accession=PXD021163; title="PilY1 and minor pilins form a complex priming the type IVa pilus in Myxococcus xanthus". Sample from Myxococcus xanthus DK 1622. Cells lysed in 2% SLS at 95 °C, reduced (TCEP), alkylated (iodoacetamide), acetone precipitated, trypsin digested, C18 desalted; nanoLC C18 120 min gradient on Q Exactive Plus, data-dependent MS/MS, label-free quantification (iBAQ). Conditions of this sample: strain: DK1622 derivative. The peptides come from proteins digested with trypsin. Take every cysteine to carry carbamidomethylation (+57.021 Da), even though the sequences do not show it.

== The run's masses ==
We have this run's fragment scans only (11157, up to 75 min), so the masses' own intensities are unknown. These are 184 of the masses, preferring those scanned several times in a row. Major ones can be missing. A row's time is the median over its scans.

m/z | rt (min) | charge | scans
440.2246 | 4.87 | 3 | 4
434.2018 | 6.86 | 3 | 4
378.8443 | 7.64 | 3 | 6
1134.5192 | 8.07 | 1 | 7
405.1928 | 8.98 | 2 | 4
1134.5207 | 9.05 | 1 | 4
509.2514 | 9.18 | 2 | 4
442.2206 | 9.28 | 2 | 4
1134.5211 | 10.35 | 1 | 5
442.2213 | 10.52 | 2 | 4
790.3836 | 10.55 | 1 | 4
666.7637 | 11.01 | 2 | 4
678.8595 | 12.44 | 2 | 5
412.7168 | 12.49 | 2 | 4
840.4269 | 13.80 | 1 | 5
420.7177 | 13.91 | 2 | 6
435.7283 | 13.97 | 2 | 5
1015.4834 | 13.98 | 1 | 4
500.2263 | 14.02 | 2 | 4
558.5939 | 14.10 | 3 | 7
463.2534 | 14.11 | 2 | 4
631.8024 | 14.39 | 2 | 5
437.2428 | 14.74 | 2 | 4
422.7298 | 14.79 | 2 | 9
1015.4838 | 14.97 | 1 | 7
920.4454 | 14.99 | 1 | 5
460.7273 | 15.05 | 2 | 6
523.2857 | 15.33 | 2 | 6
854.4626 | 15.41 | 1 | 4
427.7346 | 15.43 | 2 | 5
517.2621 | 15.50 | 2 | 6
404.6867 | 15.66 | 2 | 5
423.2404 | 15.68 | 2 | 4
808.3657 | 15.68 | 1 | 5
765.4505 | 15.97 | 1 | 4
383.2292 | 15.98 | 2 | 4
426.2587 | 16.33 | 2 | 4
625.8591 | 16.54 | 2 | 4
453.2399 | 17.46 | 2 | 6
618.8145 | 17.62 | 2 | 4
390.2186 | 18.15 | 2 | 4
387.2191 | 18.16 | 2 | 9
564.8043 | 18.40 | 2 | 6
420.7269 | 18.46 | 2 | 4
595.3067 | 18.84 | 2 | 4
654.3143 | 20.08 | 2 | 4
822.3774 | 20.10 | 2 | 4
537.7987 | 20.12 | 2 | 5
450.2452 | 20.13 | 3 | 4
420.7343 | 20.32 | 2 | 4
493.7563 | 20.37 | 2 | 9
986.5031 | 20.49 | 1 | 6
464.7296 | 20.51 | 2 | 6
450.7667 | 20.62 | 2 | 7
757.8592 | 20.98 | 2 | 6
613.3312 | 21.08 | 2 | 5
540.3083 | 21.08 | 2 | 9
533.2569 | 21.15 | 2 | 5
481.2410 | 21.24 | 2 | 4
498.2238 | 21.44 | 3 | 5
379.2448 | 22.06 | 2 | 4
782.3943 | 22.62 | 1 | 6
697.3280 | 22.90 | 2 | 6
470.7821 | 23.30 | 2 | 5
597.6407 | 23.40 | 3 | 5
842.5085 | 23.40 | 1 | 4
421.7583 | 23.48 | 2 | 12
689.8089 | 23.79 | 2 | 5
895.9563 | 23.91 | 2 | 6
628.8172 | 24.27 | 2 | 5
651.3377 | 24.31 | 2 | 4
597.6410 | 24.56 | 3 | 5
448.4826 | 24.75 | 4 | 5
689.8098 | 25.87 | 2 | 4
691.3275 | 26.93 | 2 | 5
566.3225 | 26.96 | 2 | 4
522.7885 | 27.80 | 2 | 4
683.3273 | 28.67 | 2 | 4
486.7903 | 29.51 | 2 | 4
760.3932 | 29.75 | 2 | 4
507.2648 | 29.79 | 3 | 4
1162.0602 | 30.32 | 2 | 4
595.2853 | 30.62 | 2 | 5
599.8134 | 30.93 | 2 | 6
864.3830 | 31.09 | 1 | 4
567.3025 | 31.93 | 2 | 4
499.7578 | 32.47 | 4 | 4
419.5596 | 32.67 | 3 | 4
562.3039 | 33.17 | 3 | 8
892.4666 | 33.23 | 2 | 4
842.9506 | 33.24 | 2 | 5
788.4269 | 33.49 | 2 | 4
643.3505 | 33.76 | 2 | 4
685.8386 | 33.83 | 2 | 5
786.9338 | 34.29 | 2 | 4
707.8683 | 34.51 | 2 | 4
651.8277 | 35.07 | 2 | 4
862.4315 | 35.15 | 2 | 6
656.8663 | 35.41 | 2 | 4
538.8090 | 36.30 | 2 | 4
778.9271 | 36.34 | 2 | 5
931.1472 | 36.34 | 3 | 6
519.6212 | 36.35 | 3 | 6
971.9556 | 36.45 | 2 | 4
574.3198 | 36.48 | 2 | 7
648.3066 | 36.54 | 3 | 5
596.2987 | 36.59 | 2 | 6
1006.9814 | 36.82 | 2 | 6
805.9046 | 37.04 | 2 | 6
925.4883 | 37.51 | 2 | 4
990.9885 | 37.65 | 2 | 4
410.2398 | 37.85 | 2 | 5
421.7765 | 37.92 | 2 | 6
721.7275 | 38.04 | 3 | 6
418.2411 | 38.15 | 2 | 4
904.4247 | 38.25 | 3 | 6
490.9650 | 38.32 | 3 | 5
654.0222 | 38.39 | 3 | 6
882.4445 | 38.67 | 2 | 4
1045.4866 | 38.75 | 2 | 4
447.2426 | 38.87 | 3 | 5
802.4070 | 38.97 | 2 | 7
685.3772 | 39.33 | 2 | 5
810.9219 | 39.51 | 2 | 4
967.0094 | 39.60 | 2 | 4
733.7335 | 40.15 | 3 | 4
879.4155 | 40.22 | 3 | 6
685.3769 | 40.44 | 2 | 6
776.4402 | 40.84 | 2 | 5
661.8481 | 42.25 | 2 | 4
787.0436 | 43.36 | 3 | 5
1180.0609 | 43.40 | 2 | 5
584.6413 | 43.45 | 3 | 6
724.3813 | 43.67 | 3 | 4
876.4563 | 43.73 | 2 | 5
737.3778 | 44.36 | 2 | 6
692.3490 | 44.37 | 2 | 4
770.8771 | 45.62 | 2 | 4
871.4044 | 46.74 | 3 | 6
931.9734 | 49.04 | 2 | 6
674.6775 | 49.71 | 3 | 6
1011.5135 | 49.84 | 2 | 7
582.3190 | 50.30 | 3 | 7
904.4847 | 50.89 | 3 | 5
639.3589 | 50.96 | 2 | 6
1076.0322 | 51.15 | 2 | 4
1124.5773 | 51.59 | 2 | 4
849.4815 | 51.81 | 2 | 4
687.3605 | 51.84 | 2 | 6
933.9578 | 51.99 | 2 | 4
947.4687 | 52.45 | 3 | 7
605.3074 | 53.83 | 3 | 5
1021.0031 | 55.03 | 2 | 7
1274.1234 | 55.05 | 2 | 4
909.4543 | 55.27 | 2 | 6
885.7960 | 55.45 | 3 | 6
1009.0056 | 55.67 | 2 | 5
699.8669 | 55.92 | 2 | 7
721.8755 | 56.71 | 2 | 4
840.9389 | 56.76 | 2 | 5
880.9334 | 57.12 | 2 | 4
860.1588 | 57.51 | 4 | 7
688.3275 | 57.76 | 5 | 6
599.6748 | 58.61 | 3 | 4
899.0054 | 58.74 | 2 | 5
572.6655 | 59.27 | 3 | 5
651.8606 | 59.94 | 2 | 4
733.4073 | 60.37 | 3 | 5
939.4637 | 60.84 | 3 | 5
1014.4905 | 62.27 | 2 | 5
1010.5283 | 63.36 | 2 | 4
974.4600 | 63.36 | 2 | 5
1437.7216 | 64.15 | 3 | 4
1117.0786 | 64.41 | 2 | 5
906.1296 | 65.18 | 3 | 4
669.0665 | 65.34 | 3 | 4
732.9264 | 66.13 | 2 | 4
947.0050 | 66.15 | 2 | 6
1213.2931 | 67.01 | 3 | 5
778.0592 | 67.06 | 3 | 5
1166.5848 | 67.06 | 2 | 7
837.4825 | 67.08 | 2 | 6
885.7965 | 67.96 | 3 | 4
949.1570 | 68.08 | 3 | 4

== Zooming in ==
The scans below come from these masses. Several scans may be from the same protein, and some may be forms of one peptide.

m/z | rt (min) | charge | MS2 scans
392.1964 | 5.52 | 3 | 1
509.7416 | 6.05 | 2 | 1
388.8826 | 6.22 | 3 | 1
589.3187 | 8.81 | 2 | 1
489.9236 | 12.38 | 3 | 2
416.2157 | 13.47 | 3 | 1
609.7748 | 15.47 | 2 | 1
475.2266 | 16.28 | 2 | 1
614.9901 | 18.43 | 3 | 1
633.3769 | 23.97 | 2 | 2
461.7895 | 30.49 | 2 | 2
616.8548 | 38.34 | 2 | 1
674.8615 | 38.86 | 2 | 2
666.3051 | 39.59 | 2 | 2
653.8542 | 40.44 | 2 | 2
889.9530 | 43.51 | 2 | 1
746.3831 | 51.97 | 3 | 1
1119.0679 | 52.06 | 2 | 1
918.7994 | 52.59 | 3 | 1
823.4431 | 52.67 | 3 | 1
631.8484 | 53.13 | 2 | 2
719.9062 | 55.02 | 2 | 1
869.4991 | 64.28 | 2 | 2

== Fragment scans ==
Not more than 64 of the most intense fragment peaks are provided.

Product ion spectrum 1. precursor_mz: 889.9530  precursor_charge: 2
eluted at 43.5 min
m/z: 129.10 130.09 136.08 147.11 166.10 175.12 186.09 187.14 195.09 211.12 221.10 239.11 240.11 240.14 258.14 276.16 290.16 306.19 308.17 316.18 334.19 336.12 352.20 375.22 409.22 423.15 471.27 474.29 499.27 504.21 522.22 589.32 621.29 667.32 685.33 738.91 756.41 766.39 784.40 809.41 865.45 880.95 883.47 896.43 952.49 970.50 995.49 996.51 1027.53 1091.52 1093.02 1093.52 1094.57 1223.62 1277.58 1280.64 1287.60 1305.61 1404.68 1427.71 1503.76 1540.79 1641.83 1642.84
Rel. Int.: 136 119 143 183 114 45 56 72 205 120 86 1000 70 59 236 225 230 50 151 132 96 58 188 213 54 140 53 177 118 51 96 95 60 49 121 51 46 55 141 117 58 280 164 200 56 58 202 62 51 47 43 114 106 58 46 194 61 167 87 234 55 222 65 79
Annotated peaks: 147.11 = y1, 276.16 = y2, 375.22 = y3, 474.29 = y4, 589.32 = y5, 809.41 = y7, 896.43 = y8, 1094.57 = y10, 1223.62 = y11, 1280.64 = y12, 1427.71 = y13, 1540.79 = y14, 1641.83 = y15, 239.11 = b2, 352.20 = b3, 499.27 = b4, 685.33 = b6, 784.40 = b7, 883.47 = b8, 970.50 = b9, 1027.53 = b10, 1305.61 = b12, 1404.68 = b13, 1503.76 = b14, 129.10 = y1-H2O, 130.09 = y1-NH3, 258.14 = y2-H2O, 221.10 = b2-H2O, 334.19 = b3-H2O, 667.32 = b6-H2O, 766.39 = b7-H2O, 865.45 = b8-H2O, 952.49 = b9-H2O, 1287.60 = b12-H2O, 211.12 = a2, 471.27 = a4, 756.41 = a7, 880.95 = precursor-H2O^2+, 336.12 = int. GYD, 423.15 = int. SGYD, 136.08 = imm Y, 1642.84 = y15 iso1
Proposed sequence: HTIFGEVVSGYDVVEK (very high, 99%)
Source protein: Peptidyl-prolyl cis-trans isomerase (MXAN_1176, Q1DD37)

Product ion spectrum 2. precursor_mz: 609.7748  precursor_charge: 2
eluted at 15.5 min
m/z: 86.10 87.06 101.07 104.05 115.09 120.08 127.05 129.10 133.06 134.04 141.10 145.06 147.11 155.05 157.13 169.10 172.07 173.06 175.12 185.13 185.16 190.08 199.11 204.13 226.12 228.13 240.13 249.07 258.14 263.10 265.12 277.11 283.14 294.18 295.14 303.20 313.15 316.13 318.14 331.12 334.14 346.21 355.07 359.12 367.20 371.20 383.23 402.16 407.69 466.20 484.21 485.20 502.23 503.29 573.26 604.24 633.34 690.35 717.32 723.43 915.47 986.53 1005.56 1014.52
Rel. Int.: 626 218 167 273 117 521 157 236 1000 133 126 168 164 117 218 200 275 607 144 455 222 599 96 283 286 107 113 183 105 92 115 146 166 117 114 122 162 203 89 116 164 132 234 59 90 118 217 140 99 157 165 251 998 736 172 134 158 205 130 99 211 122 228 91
Annotated peaks: 133.06 = y1, 190.08 = y2, 277.11 = y3, 334.14 = y4, 502.23 = y6, 573.26 = y7, 185.13 = b2, 717.32 = b7, 172.07 = y2-H2O, 173.06 = y2-NH3, 316.13 = y4-H2O, 484.21 = y6-H2O, 485.20 = y6-NH3, 157.13 = a2, 127.05 = int. GS-H2O, 141.10 = int. AP-CO, 145.06 = int. GS, 169.10 = int. AP, 226.12 = int. PAG, 240.13 = int. APA, 313.15 = int. PAGS, 331.12 = int. SDQ, 402.16 = int. SDQA, 86.10 = imm L/I, 87.06 = imm N, 101.07 = imm Q, 104.05 = imm M
Proposed sequence: IAMSDQAPAGSGN (very high, 99%)
Source protein: Peptidyl-prolyl cis-trans isomerase (MXAN_1176, Q1DD37)
Further peaks fit a co-eluting peptide: RVDYVGPQVGK (2+, m/z 609.33): 147.11 = y1, 204.13 = y2, 303.20 = y3, 371.20 = b3, 633.34 = b5, 690.35 = b6, 915.47 = b8

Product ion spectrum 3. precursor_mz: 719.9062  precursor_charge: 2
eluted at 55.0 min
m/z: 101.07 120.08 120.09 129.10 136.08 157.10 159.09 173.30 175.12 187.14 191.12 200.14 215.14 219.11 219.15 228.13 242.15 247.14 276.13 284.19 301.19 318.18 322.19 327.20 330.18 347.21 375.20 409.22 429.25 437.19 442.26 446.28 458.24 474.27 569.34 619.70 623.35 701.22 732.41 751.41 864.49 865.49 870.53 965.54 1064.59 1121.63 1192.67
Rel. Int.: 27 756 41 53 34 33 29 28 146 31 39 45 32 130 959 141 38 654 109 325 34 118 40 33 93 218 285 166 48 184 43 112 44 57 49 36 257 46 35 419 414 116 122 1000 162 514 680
Annotated peaks: 175.12 = y1, 322.19 = y2, 409.22 = y3, 623.35 = y5, 751.41 = y6, 864.49 = y7, 965.54 = y8, 1121.63 = y10, 1192.67 = y11, 247.14 = b2, 318.18 = b3, 375.20 = b4, 474.27 = b5, 219.15 = a2, 347.21 = a4, 446.28 = a5, 129.10 = int. GV-CO, 157.10 = int. GV, 187.14 = int. TL-CO, 191.12 = int. FA-CO, 215.14 = int. TL, 219.11 = int. FA, 228.13 = int. AGV, 242.15 = int. LQ, 276.13 = int. FAG, 442.26 = int. VTLQ, 101.07 = imm Q, 120.08 = imm F
Proposed sequence: VFAGVTLQTLSFR (very high, 99%)
Source protein: Lipoprotein (MXAN_4632, Q1D3H5)

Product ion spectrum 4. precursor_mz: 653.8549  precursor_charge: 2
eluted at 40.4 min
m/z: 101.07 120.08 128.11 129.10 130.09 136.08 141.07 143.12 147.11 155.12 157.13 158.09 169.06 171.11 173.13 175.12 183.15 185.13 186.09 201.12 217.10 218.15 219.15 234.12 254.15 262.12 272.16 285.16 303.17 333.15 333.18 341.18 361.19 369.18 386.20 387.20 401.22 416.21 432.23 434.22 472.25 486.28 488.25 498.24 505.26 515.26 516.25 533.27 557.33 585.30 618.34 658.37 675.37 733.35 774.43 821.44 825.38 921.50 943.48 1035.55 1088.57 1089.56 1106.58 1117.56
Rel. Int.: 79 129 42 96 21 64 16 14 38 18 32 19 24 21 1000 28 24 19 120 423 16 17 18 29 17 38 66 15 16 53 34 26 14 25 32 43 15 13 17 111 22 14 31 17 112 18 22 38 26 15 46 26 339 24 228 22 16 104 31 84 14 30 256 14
Annotated peaks: 147.11 = y1, 333.18 = y3, 434.22 = y4, 505.26 = y5, 618.34 = y6, 675.37 = y7, 774.43 = y8, 921.50 = y9, 1035.55 = y10, 1106.58 = y11, 201.12 = b2, 272.16 = b3, 386.20 = b4, 533.27 = b5, 129.10 = y1-H2O, 130.09 = y1-NH3, 1088.57 = y11-H2O, 1089.56 = y11-NH3, 254.15 = b3-H2O, 369.18 = b4-NH3, 515.26 = b5-H2O, 516.25 = b5-NH3, 173.13 = a2, 143.12 = int. VA-CO, 157.13 = int. LA-CO, 158.09 = int. AN-CO, 171.11 = int. VA, 185.13 = int. LA, 186.09 = int. AN, 234.12 = int. NF-CO, 262.12 = int. NF, 285.16 = int. VAN, 333.15 = int. ANF, 361.19 = int. NFV, 120.08 = imm F
Proposed sequence: TVANFVGLATGEK (very high, 99%)
Source protein: Peptidyl-prolyl cis-trans isomerase (MXAN_1176, Q1DD37)

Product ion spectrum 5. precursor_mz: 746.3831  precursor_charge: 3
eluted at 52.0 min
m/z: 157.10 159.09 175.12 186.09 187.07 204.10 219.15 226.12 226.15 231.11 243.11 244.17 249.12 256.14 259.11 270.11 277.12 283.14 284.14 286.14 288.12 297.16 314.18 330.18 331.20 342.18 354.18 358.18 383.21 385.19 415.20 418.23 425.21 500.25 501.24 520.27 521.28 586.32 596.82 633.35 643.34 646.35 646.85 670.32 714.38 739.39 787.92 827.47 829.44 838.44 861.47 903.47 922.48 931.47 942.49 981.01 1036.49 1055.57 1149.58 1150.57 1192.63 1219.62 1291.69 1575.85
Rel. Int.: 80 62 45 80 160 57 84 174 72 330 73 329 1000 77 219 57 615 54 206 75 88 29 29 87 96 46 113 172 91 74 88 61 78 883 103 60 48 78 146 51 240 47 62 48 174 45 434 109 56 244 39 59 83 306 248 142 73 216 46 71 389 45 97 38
Annotated peaks: 244.17 = y2, 331.20 = y3, 418.23 = y4, 586.32 = y6, 643.34 = y7, 714.38 = y8, 827.47 = y9, 942.49 = y10, 1055.57 = y11, 1192.63 = y12, 596.82 = y12^2+, 1291.69 = y13, 646.35 = y13^2+, 739.39 = y14^2+, 787.92 = y15^2+, 838.44 = y16^2+, 931.47 = y18^2+, 981.01 = y19^2+, 277.12 = b2, 226.15 = y2-H2O, 157.10 = y3-H2O^2+, 829.44 = y16-H2O^2+, 922.48 = y18-H2O^2+, 259.11 = b2-H2O, 358.18 = b3-H2O, 415.20 = b4-H2O, 249.12 = a2, 187.07 = int. GE, 226.12 = int. AGP, 256.14 = int. PW-CO, 270.11 = int. GET-H2O, 284.14 = int. PW, 286.14 = int. VGE, 288.12 = int. GET, 297.16 = int. AGPA, 383.21 = int. PWV, 385.19 = int. TPW, 520.27 = int. PWVH, 159.09 = imm W, 646.85 = y13^2+ iso1
Proposed sequence: EFVGETPWVHLDIAGPASSPK (very high, 99%)
Source protein: Probable cytosol aminopeptidase (pepA, Q1D2K4)
Further peaks fit a co-eluting peptide: GANVISCLMEIQR (2+, m/z 745.88): 175.12 = y1, 243.11 = b3, 342.18 = b4, 1036.49 = y8, 1149.58 = y9

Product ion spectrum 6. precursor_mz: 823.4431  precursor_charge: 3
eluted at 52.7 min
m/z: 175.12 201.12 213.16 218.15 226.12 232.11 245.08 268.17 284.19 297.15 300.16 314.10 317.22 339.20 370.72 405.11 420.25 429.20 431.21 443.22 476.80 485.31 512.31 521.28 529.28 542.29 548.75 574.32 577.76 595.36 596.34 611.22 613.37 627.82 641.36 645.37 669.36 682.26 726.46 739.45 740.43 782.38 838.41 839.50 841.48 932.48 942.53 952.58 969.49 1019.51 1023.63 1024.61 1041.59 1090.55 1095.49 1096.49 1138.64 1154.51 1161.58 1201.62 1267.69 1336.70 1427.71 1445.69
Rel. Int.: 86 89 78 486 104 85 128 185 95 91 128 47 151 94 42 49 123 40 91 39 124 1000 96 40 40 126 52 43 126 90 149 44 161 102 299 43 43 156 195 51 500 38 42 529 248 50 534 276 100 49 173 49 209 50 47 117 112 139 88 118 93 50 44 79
Annotated peaks: 218.15 = y2, 317.22 = y3, 485.31 = y5, 613.37 = y6, 726.46 = y7, 841.48 = y8, 942.53 = y9, 1041.59 = y10, 1201.62 = y11, 1445.69 = y13, 443.22 = b5, 542.29 = b6, 641.36 = b7, 740.43 = b8, 370.72 = b8^2+, 839.50 = b9, 420.25 = b9^2+, 952.58 = b10, 476.80 = b10^2+, 1023.63 = b11, 512.31 = b11^2+, 1138.64 = b12, 1267.69 = b13, 1427.71 = b14, 201.12 = y2-NH3, 596.34 = y6-NH3, 213.16 = int. VL, 226.12 = int. QP, 245.08 = int. DE, 268.17 = int. PAV, 297.15 = int. QPA, 300.16 = int. LAD, 339.20 = int. LQP, 405.11 = int. DEC, 429.20 = int. LADE
Proposed sequence: KAGADVVVVLADECVTDLQPAVAK (very high, 99%)
Source protein: 5'-nucleotidase family protein (MXAN_2470, Q1D9I3)

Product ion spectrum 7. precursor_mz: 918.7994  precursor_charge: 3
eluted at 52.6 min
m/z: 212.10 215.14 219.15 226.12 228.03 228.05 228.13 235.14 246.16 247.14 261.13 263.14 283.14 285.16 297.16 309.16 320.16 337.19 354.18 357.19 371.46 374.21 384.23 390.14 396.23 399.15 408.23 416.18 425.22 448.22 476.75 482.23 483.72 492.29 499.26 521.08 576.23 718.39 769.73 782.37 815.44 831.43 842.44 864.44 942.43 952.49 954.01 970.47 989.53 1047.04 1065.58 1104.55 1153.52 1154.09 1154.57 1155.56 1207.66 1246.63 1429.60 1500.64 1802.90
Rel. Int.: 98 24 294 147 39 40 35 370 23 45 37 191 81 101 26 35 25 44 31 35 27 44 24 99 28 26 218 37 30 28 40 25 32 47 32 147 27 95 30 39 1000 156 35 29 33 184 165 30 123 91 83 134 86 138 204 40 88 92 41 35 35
Annotated peaks: 492.29 = y4, 718.39 = y6, 815.44 = y7, 408.23 = y7^2+, 952.49 = y8, 476.75 = y8^2+, 1065.58 = y9, 1207.66 = y11, 954.01 = y17^2+, 989.53 = y18^2+, 1047.04 = y19^2+, 1104.55 = y20^2+, 1154.09 = y21^2+, 1246.63 = y23^2+, 831.43 = y23^3+, 864.44 = y24^3+, 263.14 = b2, 320.16 = b3, 448.22 = b4, 1802.90 = b17, 970.47 = b18^2+, 235.14 = a2, 215.14 = int. TI, 228.13 = int. QV, 285.16 = int. VGQ, 357.19 = int. PMK, 399.15 = int. DDAP
Proposed sequence: YVGQVDDAPMKETIAALHPPEGFLR (very high, 99%)
Source protein: Lipoprotein (MXAN_2722, Q1D8T4)

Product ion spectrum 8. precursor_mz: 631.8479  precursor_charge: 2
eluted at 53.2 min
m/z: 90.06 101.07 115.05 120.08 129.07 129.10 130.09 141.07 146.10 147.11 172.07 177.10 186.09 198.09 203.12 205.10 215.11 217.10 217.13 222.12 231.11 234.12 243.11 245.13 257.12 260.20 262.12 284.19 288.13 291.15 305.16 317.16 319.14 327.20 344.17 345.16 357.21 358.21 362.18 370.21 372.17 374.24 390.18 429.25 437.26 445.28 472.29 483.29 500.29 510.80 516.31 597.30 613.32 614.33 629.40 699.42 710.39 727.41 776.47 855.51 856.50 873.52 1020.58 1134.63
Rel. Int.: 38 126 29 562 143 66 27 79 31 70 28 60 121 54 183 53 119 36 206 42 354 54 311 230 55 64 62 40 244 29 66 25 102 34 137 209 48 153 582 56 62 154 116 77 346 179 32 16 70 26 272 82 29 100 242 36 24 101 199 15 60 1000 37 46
Annotated peaks: 147.11 = y1, 260.20 = y2, 374.24 = y3, 445.28 = y4, 516.31 = y5, 629.40 = y6, 776.47 = y7, 873.52 = y8, 437.26 = y8^2+, 1020.58 = y9, 510.80 = y9^2+, 1134.63 = y11, 129.07 = b2, 186.09 = b3, 243.11 = b4, 390.18 = b5, 129.10 = y1-H2O, 130.09 = y1-NH3, 357.21 = y3-NH3, 856.50 = y8-NH3, 372.17 = b5-H2O, 101.07 = a2, 215.11 = a4, 362.18 = a5, 115.05 = int. GG, 177.10 = int. GF-CO, 205.10 = int. GF, 217.13 = int. FP-CO, 245.13 = int. FP, 257.12 = int. AAN, 262.12 = int. GGF, 358.21 = int. PFL, 370.21 = int. LAAN, 429.25 = int. PFLA, 500.29 = int. PFLAA, 614.33 = int. PFLAAN, 120.08 = imm F
Proposed sequence: GAGGFPFLAANLK (very high, 99%)
Source protein: 5'-nucleotidase family protein (MXAN_2470, Q1D9I3)

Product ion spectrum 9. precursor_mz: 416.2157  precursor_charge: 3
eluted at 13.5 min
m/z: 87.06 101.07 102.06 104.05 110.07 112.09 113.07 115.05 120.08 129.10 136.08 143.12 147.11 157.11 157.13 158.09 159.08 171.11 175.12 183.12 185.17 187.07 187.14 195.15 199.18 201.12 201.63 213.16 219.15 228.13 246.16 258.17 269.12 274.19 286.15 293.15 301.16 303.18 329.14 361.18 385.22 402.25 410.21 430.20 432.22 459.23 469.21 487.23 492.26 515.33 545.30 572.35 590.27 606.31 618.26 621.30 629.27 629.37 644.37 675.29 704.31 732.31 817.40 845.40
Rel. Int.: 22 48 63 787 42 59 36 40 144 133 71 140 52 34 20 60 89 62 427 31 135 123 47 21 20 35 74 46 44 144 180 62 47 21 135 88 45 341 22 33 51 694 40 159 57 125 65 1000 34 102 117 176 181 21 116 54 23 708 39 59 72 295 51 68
Annotated peaks: 175.12 = y1, 303.18 = y2, 402.25 = y3, 201.63 = y3^2+, 515.33 = y4, 258.17 = y4^2+, 572.35 = y5, 629.37 = y6, 301.16 = b3, 430.20 = b4, 487.23 = b5, 618.26 = b6, 675.29 = b7, 732.31 = b8, 845.40 = b9, 157.11 = y1-H2O, 158.09 = y1-NH3, 286.15 = y2-NH3, 385.22 = y3-NH3, 469.21 = b5-H2O, 329.14 = b7-H2O^2+, 459.23 = a5, 590.27 = a6, 704.31 = a8, 817.40 = a9, 410.21 = precursor-H2O^3+, 87.06 = int. GG-CO, 115.05 = int. GG, 143.12 = int. GL-CO, 159.08 = int. EG-CO, 171.11 = int. GL, 185.17 = int. LV-CO, 187.07 = int. EG, 213.16 = int. LV, 228.13 = int. VQ, 101.07 = imm Q, 102.06 = imm E, 104.05 = imm M, 112.09 = imm R-NH3
Proposed sequence: RGSEGMGGLVQR (very high, 99%)
Source protein: DAGKc domain-containing protein (MXAN_7193, Q1CWB7)

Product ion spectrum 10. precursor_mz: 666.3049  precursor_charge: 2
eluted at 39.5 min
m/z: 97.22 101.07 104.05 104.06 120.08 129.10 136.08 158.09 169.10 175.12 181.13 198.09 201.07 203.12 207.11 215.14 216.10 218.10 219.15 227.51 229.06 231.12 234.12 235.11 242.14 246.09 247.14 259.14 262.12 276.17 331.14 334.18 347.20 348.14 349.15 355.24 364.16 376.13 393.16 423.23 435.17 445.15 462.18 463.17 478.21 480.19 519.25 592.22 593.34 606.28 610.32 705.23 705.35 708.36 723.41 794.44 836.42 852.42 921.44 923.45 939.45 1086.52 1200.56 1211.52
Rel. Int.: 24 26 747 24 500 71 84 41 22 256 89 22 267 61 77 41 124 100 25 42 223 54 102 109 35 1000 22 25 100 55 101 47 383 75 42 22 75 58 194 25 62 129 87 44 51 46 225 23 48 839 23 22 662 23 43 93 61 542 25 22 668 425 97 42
Annotated peaks: 175.12 = y1, 276.17 = y2, 347.20 = y3, 519.25 = y5, 606.28 = y6, 705.35 = y7, 852.42 = y8, 939.45 = y9, 1086.52 = y10, 1200.56 = y11, 246.09 = b2, 393.16 = b3, 480.19 = b4, 158.09 = y1-NH3, 259.14 = y2-NH3, 921.44 = y9-H2O, 229.06 = b2-NH3, 376.13 = b3-NH3, 462.18 = b4-H2O, 463.17 = b4-NH3, 218.10 = a2, 207.11 = int. FS-CO, 219.15 = int. FV-CO, 234.12 = int. NF-CO, 235.11 = int. FS, 247.14 = int. FV, 262.12 = int. NF, 331.14 = int. NFS-H2O, 334.18 = int. SFV, 349.15 = int. NFS, 104.05 = imm M, 120.08 = imm F
Proposed sequence: MNFSFVSGDATR (very high, 99%)
Source protein: Probable cytosol aminopeptidase (pepA, Q1D2K4)

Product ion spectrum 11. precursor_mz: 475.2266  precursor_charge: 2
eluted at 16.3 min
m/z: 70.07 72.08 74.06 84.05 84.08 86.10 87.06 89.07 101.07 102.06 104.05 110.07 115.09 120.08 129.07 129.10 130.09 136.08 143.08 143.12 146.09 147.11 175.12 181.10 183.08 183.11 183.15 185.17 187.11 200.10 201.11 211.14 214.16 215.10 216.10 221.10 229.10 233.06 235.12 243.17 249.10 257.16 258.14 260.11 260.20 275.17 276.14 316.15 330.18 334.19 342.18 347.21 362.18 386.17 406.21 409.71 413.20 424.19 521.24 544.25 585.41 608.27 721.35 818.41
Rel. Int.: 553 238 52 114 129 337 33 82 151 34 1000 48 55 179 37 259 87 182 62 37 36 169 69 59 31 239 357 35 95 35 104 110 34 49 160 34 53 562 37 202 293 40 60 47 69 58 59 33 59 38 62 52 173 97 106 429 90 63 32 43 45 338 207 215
Annotated peaks: 147.11 = y1, 275.17 = y2, 406.21 = y3, 521.24 = y4, 608.27 = y5, 721.35 = y6, 818.41 = y7, 409.71 = y7^2+, 229.10 = b2, 342.18 = b3, 544.25 = b5, 129.10 = y1-H2O, 130.09 = y1-NH3, 257.16 = y2-H2O, 258.14 = y2-NH3, 201.11 = a2, 183.15 = int. PI-CO, 211.14 = int. PI, 260.11 = int. MQ, 316.15 = int. ISD, 413.20 = int. PISD, 70.07 = imm P, 84.05 = imm Q-NH3, 84.08 = imm K-NH3, 86.10 = imm L/I, 101.07 = imm Q, 104.05 = imm M
Proposed sequence: MPISDMQK (very high, 99%)
Source protein: Probable cytosol aminopeptidase (pepA, Q1D2K4)

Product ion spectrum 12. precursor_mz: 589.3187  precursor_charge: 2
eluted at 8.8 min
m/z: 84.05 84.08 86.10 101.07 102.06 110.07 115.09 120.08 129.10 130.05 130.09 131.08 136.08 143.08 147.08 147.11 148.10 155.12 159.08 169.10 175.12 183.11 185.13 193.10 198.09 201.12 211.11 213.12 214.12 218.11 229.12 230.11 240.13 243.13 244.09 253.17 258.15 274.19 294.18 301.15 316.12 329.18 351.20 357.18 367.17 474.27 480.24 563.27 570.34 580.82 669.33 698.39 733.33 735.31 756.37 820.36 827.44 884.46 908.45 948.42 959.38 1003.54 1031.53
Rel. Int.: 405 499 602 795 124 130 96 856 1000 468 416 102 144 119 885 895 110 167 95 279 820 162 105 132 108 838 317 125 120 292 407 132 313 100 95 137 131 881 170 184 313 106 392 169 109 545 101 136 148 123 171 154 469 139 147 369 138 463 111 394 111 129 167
Annotated peaks: 147.11 = y1, 294.18 = y2, 351.20 = y3, 480.24 = y4, 908.45 = y9, 570.34 = b6, 698.39 = b7, 827.44 = b8, 884.46 = b9, 1031.53 = b10, 129.10 = y1-H2O, 130.09 = y1-NH3, 253.17 = b2-NH3, 1003.54 = a10, 301.15 = int. ATQ, 84.05 = imm E-H2O, 84.08 = imm K-NH3, 86.10 = imm L/I, 101.07 = imm Q, 102.06 = imm E, 120.08 = imm F
Proposed sequence: LRGAATQEGFK (very high, 99%)
Source protein: Probable cytosol aminopeptidase (pepA, Q1D2K4)

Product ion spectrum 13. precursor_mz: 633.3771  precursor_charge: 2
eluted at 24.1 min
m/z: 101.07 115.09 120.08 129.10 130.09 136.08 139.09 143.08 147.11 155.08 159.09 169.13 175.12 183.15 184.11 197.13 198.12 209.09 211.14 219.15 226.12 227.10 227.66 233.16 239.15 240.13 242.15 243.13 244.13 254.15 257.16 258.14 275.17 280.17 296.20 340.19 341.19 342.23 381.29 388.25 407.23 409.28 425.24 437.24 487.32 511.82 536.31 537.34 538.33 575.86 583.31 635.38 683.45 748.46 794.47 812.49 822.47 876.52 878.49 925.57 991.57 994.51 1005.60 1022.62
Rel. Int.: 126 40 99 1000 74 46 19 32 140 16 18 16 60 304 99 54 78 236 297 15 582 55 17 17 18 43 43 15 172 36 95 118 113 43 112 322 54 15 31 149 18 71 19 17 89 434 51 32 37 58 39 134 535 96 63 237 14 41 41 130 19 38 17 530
Annotated peaks: 147.11 = y1, 275.17 = y2, 388.25 = y3, 487.32 = y4, 683.45 = y6, 342.23 = y6^2+, 812.49 = y7, 925.57 = y8, 1022.62 = y9, 511.82 = y9^2+, 575.86 = y10^2+, 244.13 = b2, 341.19 = b3, 583.31 = b5, 878.49 = b8, 991.57 = b9, 129.10 = y1-H2O, 130.09 = y1-NH3, 257.16 = y2-H2O, 258.14 = y2-NH3, 794.47 = y7-H2O, 1005.60 = y9-NH3, 226.12 = b2-H2O, 227.10 = b2-NH3, 437.24 = b4-NH3, 169.13 = int. PV-CO, 183.15 = int. PL-CO, 197.13 = int. PV, 211.14 = int. PL, 242.15 = int. IQ, 243.13 = int. LE, 296.20 = int. PVV, 340.19 = int. PLE, 409.28 = int. PVVI, 425.24 = int. EPVV, 536.31 = int. PLEPV, 537.34 = int. PVVIQ, 635.38 = int. PLEPVV, 101.07 = imm Q
Proposed sequence: DKPLEPVVIQK (very high, 99%)
Source protein: Peptidyl-prolyl cis-trans isomerase (MXAN_1176, Q1DD37)

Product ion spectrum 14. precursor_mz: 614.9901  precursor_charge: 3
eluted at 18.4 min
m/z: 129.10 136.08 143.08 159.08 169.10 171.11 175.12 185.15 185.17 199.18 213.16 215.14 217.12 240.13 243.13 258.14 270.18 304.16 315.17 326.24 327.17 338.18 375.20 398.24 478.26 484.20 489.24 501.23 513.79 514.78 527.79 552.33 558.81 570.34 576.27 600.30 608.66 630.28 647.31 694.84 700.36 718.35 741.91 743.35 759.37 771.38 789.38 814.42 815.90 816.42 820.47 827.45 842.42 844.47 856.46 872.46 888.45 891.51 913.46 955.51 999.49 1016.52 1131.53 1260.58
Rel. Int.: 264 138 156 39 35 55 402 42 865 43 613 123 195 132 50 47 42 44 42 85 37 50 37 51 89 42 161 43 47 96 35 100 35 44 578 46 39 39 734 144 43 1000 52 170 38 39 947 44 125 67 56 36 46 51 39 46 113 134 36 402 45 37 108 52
Annotated peaks: 175.12 = y1, 304.16 = y2, 375.20 = y3, 489.24 = y4, 576.27 = y5, 647.31 = y6, 718.35 = y7, 789.38 = y8, 888.45 = y9, 1016.52 = y10, 1131.53 = y11, 1260.58 = y12, 694.84 = y13^2+, 759.37 = y14^2+, 815.90 = y15^2+, 872.46 = y16^2+, 213.16 = b2, 326.24 = b3, 827.45 = b7, 955.51 = b8, 478.26 = b8^2+, 527.79 = b9^2+, 630.28 = y6-NH3, 771.38 = y8-H2O, 999.49 = y10-NH3, 185.17 = a2, 143.08 = int. AA, 159.08 = int. AS, 171.11 = int. VA, 215.14 = int. IE-CO, 240.13 = int. EK-H2O, 243.13 = int. IE, 258.14 = int. EK, 501.23 = int. KEDQ
Proposed sequence: VLIEKEDQVAAASNAER (very high, 99%)
Source protein: Uncharacterized protein (MXAN_1263, Q1DCV3)

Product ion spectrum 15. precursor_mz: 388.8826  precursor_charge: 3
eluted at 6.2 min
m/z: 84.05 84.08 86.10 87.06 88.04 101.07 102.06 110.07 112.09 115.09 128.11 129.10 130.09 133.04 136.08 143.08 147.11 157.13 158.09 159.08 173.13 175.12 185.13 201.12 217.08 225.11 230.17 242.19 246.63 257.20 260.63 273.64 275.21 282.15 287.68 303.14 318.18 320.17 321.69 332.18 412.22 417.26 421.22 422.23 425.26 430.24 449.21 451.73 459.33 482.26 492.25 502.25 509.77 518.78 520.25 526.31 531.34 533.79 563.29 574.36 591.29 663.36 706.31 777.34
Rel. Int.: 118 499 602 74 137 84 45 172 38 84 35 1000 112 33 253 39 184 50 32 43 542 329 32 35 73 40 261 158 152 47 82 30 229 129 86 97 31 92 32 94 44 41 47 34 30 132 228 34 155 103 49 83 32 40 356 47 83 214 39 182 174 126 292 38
Annotated peaks: 147.11 = y1, 275.21 = y2, 459.33 = y4, 230.17 = y4^2+, 574.36 = y5, 287.68 = y5^2+, 320.17 = b2, 449.21 = b3, 225.11 = b3^2+, 520.25 = b4, 260.63 = b4^2+, 591.29 = b5, 706.31 = b6, 509.77 = b9^2+, 129.10 = y1-H2O, 130.09 = y1-NH3, 257.20 = y2-H2O, 303.14 = b2-NH3, 421.22 = a3, 563.29 = a5, 115.09 = int. AA-CO, 143.08 = int. AA, 157.13 = int. AL-CO, 185.13 = int. AL, 242.19 = int. LK, 84.05 = imm E-H2O, 84.08 = imm K-NH3, 86.10 = imm L/I, 88.04 = imm D, 102.06 = imm E, 112.09 = imm R-NH3, 136.08 = imm Y
Proposed sequence: YREAADALKK (very high, 99%)
Source protein: Uncharacterized protein (MXAN_1263, Q1DCV3)

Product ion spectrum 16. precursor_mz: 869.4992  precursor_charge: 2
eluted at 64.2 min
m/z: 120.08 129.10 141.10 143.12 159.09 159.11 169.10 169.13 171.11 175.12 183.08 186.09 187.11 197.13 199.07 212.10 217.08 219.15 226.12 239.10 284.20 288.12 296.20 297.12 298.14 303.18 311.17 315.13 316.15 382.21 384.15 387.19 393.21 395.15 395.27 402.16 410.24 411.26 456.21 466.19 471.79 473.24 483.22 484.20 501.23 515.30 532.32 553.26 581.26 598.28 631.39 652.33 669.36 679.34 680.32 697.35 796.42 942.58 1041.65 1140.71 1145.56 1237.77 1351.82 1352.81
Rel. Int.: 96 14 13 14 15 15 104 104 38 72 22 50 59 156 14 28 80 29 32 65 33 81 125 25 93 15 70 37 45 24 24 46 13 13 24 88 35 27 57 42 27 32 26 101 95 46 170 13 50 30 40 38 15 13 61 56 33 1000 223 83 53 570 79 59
Annotated peaks: 175.12 = y1, 532.32 = y4, 631.39 = y5, 942.58 = y8, 471.79 = y8^2+, 1041.65 = y9, 1140.71 = y10, 1237.77 = y11, 187.11 = b2, 316.15 = b3, 387.19 = b4, 501.23 = b5, 598.28 = b6, 697.35 = b7, 796.42 = b8, 515.30 = y4-NH3, 169.10 = b2-H2O, 298.14 = b3-H2O, 483.22 = b5-H2O, 484.20 = b5-NH3, 581.26 = b6-NH3, 679.34 = b7-H2O, 680.32 = b7-NH3, 159.11 = a2, 473.24 = a5, 669.36 = a7, 169.13 = int. PV-CO, 186.09 = int. AN, 197.13 = int. PV, 199.07 = int. SE-H2O, 212.10 = int. NP, 217.08 = int. SE, 288.12 = int. SEA, 296.20 = int. PVV, 297.12 = int. EAN-H2O, 311.17 = int. NPV, 315.13 = int. EAN, 382.21 = int. ANPV, 402.16 = int. SEAN, 410.24 = int. NPVV, 411.26 = int. VPTL, 120.08 = imm F
Proposed sequence: VSEANPVVPTLVPLFR (very high, 99%)
Source protein: NADH-quinone oxidoreductase subunit C (nuoC, Q1D8S6)

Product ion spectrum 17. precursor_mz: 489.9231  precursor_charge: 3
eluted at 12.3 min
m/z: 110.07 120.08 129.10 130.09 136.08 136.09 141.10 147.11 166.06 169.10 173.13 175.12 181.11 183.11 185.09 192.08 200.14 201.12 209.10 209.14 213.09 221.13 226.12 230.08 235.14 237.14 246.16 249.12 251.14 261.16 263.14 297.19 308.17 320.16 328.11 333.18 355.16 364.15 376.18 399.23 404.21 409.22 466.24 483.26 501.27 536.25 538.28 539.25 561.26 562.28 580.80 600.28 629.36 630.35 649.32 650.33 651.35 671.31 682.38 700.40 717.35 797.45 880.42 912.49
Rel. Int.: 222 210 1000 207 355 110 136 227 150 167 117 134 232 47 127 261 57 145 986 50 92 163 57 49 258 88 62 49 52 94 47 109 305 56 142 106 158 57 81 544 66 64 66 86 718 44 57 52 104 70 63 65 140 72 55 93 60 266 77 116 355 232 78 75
Annotated peaks: 147.11 = y1, 333.18 = y3, 404.21 = y4, 501.27 = y5, 251.14 = y5^2+, 629.36 = y6, 700.40 = y7, 797.45 = y8, 399.23 = y8^2+, 912.49 = y9, 580.80 = y11^2+, 466.24 = y13^3+, 209.10 = b2, 308.17 = b3, 409.22 = b4, 671.31 = b6, 129.10 = y1-H2O, 130.09 = y1-NH3, 483.26 = y5-H2O, 538.28 = b5-H2O, 181.11 = a2, 141.10 = int. PA-CO, 169.10 = int. PA, 173.13 = int. VT-CO, 183.11 = int. VT-H2O, 185.09 = int. DP-CO, 200.14 = int. AK, 201.12 = int. VT, 209.14 = int. HV-CO, 213.09 = int. DP, 221.13 = int. TF-CO, 226.12 = int. PAG, 237.14 = int. HV, 249.12 = int. TF, 297.19 = int. PAK, 355.16 = int. PAGE, 364.15 = int. TFD, 110.07 = imm H, 120.08 = imm F
Proposed sequence: AHVTFDPAKPAGEK (very high, 99%)
Source protein: 5'-nucleotidase family protein (MXAN_2470, Q1D9I3)

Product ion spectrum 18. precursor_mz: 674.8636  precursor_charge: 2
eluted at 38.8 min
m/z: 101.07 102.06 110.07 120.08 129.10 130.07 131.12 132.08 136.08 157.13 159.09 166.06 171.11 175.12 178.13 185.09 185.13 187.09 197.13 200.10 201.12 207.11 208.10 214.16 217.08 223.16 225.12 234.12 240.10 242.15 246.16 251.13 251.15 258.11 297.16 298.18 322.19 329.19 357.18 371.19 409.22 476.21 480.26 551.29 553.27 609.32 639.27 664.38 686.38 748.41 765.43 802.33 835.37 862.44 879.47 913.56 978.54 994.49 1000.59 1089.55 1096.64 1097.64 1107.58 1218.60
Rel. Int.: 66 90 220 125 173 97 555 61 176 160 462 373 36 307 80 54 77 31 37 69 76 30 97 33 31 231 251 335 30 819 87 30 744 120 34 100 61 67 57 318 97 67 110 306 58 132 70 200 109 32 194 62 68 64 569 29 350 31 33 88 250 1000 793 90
Annotated peaks: 175.12 = y1, 322.19 = y2, 409.22 = y3, 480.26 = y4, 551.29 = y5, 664.38 = y6, 765.43 = y7, 879.47 = y8, 978.54 = y9, 1107.58 = y10, 242.15 = b2, 371.19 = b3, 862.44 = y8-NH3, 609.32 = y11-H2O^2+, 225.12 = b2-NH3, 214.16 = a2, 157.13 = int. LA-CO, 185.13 = int. LA, 240.10 = int. QE-H2O, 258.11 = int. QE, 357.18 = int. QEV, 101.07 = imm Q, 102.06 = imm E, 120.08 = imm F
Proposed sequence: LQEVNTLAASFR (very high, 99%)
Source protein: General secretion pathway protein M (MXAN_2503, Q1D9F1)

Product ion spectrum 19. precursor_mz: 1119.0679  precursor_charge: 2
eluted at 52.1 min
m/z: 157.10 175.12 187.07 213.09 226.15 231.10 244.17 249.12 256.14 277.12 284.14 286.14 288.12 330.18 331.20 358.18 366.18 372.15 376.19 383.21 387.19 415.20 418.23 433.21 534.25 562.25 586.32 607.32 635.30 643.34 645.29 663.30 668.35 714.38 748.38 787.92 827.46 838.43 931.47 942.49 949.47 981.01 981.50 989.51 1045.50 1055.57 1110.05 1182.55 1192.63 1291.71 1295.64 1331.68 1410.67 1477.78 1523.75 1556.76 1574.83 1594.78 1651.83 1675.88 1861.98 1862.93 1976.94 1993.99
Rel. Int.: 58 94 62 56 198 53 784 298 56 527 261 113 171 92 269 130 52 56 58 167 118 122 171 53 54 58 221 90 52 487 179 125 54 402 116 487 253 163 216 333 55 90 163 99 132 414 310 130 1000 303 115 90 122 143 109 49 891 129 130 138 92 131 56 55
Same neutral mass as scan 5, at another charge and at about the same time. Recurring here: that scan's y10, y11, y12, y13, y15^2+, y16^2+, y18^2+ and y19^2+.
Annotated peaks: 244.17 = y2, 331.20 = y3, 418.23 = y4, 586.32 = y6, 643.34 = y7, 714.38 = y8, 827.46 = y9, 942.49 = y10, 1055.57 = y11, 1192.63 = y12, 1291.71 = y13, 1477.78 = y14, 1574.83 = y15, 787.92 = y15^2+, 1675.88 = y16, 838.43 = y16^2+, 931.47 = y18^2+, 981.01 = y19^2+, 277.12 = b2, 376.19 = b3, 433.21 = b4, 562.25 = b5, 663.30 = b6, 1045.50 = b9, 1182.55 = b10, 1295.64 = b11, 1410.67 = b12, 1523.75 = b13, 1594.78 = b14, 1651.83 = b15, 1993.99 = b19, 226.15 = y2-H2O, 358.18 = b3-H2O, 415.20 = b4-H2O, 645.29 = b6-H2O, 249.12 = a2, 534.25 = a5, 635.30 = a6, 1110.05 = precursor-H2O^2+, 157.10 = int. VG, 187.07 = int. GE, 213.09 = int. ET-H2O, 231.10 = int. ET, 256.14 = int. PW-CO, 284.14 = int. PW, 286.14 = int. VGE, 288.12 = int. GET, 366.18 = int. HLD, 383.21 = int. PWV, 387.19 = int. VGET, 748.38 = int. PWVHLD, 981.50 = y19^2+ iso1
Proposed sequence: EFVGETPWVHLDIAGPASSPK (very high, 99%)
Source protein: Probable cytosol aminopeptidase (pepA, Q1D2K4)

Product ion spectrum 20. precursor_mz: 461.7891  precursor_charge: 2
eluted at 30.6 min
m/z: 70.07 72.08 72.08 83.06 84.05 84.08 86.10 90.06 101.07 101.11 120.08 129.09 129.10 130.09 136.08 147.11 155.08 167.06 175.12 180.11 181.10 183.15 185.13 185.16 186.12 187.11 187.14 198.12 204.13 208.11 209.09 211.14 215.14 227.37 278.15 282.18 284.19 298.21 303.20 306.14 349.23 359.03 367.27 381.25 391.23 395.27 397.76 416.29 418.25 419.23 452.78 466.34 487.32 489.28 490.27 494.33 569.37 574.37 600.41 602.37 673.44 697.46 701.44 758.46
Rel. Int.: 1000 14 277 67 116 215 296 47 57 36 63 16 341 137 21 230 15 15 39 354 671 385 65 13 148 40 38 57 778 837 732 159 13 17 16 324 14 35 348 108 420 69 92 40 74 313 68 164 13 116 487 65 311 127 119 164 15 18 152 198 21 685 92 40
Annotated peaks: 147.11 = y1, 204.13 = y2, 303.20 = y3, 416.29 = y4, 487.32 = y5, 600.41 = y6, 697.46 = y7, 349.23 = y7^2+, 397.76 = y8^2+, 129.10 = y1-H2O, 130.09 = y1-NH3, 186.12 = y2-H2O, 187.11 = y2-NH3, 208.11 = b2-H2O, 209.09 = b2-NH3, 306.14 = b3-NH3, 418.25 = b4-H2O, 419.23 = b4-NH3, 489.28 = b5-H2O, 490.27 = b5-NH3, 602.37 = b6-H2O, 701.44 = b7-H2O, 758.46 = b8-H2O, 101.07 = a1, 198.12 = a2, 452.78 = precursor-H2O^2+, 183.15 = int. PL-CO, 185.13 = int. LA, 211.14 = int. PL, 282.18 = int. PLA, 298.21 = int. LAL, 395.27 = int. PLAL, 494.33 = int. PLALV, 70.07 = imm P, 72.08 = imm V, 84.05 = imm Q-NH3, 84.08 = imm K-NH3, 86.10 = imm L/I, 101.11 = imm K
Proposed sequence: QPPLALVGK (very high, 99%)
Source protein: Probable cytosol aminopeptidase (pepA, Q1D2K4)

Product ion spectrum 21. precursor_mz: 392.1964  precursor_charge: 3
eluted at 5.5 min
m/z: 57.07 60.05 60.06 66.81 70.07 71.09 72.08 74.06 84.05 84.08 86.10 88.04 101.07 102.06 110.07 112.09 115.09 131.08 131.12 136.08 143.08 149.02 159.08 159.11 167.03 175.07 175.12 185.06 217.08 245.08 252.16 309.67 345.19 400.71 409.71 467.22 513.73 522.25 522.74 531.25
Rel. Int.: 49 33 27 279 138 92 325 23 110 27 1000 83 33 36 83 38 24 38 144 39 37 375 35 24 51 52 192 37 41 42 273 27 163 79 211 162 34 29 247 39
Annotated peaks: 175.12 = y1, 252.16 = y4^2+, 309.67 = y5^2+, 345.19 = y6^2+, 409.71 = y7^2+, 467.22 = y8^2+, 531.25 = y9^2+, 400.71 = y7-H2O^2+, 522.25 = y9-H2O^2+, 522.74 = y9-NH3^2+, 217.08 = int. DT, 245.08 = int. DE, 74.06 = imm T, 84.05 = imm E-H2O, 86.10 = imm L/I, 88.04 = imm D, 101.07 = imm Q, 102.06 = imm E, 112.09 = imm R-NH3
Proposed sequence: LQDEADTARR (high, 90%)
Source protein: Uncharacterized protein (MXAN_1263, Q1DCV3)

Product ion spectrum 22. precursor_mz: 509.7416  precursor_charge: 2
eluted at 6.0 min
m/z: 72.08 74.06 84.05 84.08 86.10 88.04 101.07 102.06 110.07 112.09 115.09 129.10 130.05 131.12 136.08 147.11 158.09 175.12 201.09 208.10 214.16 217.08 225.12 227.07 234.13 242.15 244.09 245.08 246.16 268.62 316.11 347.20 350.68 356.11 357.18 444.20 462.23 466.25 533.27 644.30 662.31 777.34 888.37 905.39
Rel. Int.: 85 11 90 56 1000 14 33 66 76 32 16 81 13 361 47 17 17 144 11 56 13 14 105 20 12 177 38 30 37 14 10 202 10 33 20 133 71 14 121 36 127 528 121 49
Annotated peaks: 175.12 = y1, 246.16 = y2, 347.20 = y3, 462.23 = y4, 533.27 = y5, 662.31 = y6, 777.34 = y7, 905.39 = y8, 242.15 = b2, 357.18 = b3, 158.09 = y1-NH3, 644.30 = y6-H2O, 888.37 = y8-NH3, 444.20 = y8-H2O^2+, 225.12 = b2-NH3, 214.16 = a2, 201.09 = int. EA, 217.08 = int. DT, 227.07 = int. DE-H2O, 244.09 = int. QD, 245.08 = int. DE, 316.11 = int. DEA, 74.06 = imm T, 84.05 = imm E-H2O, 86.10 = imm L/I, 88.04 = imm D, 101.07 = imm Q, 102.06 = imm E, 112.09 = imm R-NH3
Proposed sequence: LQDEADTAR (very high, 99%)
Source protein: Uncharacterized protein (MXAN_1263, Q1DCV3)

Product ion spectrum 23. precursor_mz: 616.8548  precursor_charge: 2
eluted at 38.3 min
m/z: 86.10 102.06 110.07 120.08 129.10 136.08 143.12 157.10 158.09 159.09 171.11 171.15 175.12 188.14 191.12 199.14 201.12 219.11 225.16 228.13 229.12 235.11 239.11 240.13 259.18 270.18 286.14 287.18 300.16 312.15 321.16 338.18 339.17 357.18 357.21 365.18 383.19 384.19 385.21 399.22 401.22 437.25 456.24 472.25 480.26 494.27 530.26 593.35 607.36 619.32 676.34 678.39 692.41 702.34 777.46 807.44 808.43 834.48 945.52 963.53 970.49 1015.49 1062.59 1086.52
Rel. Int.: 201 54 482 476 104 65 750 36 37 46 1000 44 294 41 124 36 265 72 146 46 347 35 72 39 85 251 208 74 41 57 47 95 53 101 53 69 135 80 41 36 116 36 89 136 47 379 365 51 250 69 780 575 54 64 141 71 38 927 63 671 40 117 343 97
Annotated peaks: 175.12 = y1, 338.18 = y2, 437.25 = y3, 494.27 = y4, 607.36 = y5, 678.39 = y6, 777.46 = y7, 834.48 = y8, 963.53 = y9, 1062.59 = y10, 171.11 = b2, 270.18 = b3, 399.22 = b4, 456.24 = b5, 158.09 = y1-NH3, 321.16 = y2-NH3, 945.52 = y9-H2O, 143.12 = a2, 129.10 = int. GV-CO, 157.10 = int. GV, 171.15 = int. VV-CO, 199.14 = int. VV, 201.12 = int. VE-CO, 228.13 = int. GVA, 229.12 = int. VE, 286.14 = int. VEG, 357.18 = int. EGVA, 385.21 = int. VVEG, 86.10 = imm L/I, 102.06 = imm E, 136.08 = imm Y
Proposed sequence: AVVEGVALGVYR (very high, 99%)
Source protein: Probable cytosol aminopeptidase (pepA, Q1D2K4)

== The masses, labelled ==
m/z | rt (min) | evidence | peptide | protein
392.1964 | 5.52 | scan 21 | LQDEADTARR | Uncharacterized protein (Q1DCV3)
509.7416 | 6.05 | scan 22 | LQDEADTAR | Uncharacterized protein (Q1DCV3)
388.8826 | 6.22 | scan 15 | YREAADALKK | Uncharacterized protein (Q1DCV3)
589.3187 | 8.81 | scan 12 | LRGAATQEGFK | pepA
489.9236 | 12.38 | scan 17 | AHVTFDPAKPAGEK | 5'-nucleotidase family protein (Q1D9I3)
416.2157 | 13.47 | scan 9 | RGSEGMGGLVQR | DAGKc domain-containing protein (Q1CWB7)
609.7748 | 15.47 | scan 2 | IAMSDQAPAGSGN | Peptidyl-prolyl cis-trans isomerase (Q1DD37)
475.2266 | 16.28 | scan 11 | MPISDMQK | pepA
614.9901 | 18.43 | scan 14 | VLIEKEDQVAAASNAER | Uncharacterized protein (Q1DCV3)
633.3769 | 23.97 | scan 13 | DKPLEPVVIQK | Peptidyl-prolyl cis-trans isomerase (Q1DD37)
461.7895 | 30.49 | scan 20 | QPPLALVGK | pepA
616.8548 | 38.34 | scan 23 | AVVEGVALGVYR | pepA
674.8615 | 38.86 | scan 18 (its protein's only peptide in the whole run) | LQEVNTLAASFR | General secretion pathway protein M (Q1D9F1) (rests on one peptide)
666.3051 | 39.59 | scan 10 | MNFSFVSGDATR | pepA
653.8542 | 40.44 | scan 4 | TVANFVGLATGEK | Peptidyl-prolyl cis-trans isomerase (Q1DD37)
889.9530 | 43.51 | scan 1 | HTIFGEVVSGYDVVEK | Peptidyl-prolyl cis-trans isomerase (Q1DD37)
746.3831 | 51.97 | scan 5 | EFVGETPWVHLDIAGPASSPK | pepA
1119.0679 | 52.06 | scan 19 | EFVGETPWVHLDIAGPASSPK | pepA
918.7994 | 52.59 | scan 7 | YVGQVDDAPMKETIAALHPPEGFLR | Lipoprotein (Q1D8T4)
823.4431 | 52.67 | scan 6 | KAGADVVVVLADECVTDLQPAVAK | 5'-nucleotidase family protein (Q1D9I3)
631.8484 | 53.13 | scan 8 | GAGGFPFLAANLK | 5'-nucleotidase family protein (Q1D9I3)
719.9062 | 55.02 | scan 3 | VFAGVTLQTLSFR | Lipoprotein (Q1D3H5)
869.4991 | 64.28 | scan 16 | VSEANPVVPTLVPLFR | nuoC

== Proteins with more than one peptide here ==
- Scans 1, 2, 4 and 13: 4 peptides of Peptidyl-prolyl cis-trans isomerase (MXAN_1176, Q1DD37). These scans cover residues 96-108, 200-215 and 225-248 of its 248 residues.
- Scans 5, 10, 11, 12, 19, 20 and 23: 6 peptides of Probable cytosol aminopeptidase (pepA, Q1D2K4). These scans cover residues 1-12, 46-56, 127-138, 265-273, 423-430 and 459-479 of its 531 residues.
- Scans 6, 8 and 17: 3 peptides of 5'-nucleotidase family protein (MXAN_2470, Q1D9I3). These scans cover residues 158-170, 235-258 and 298-311 of its 513 residues.
- Scans 14, 15, 21 and 22: 4 peptides of Uncharacterized protein (MXAN_1263, Q1DCV3). These scans cover residues 42-51, 109-125 and 128-137 of its 272 residues.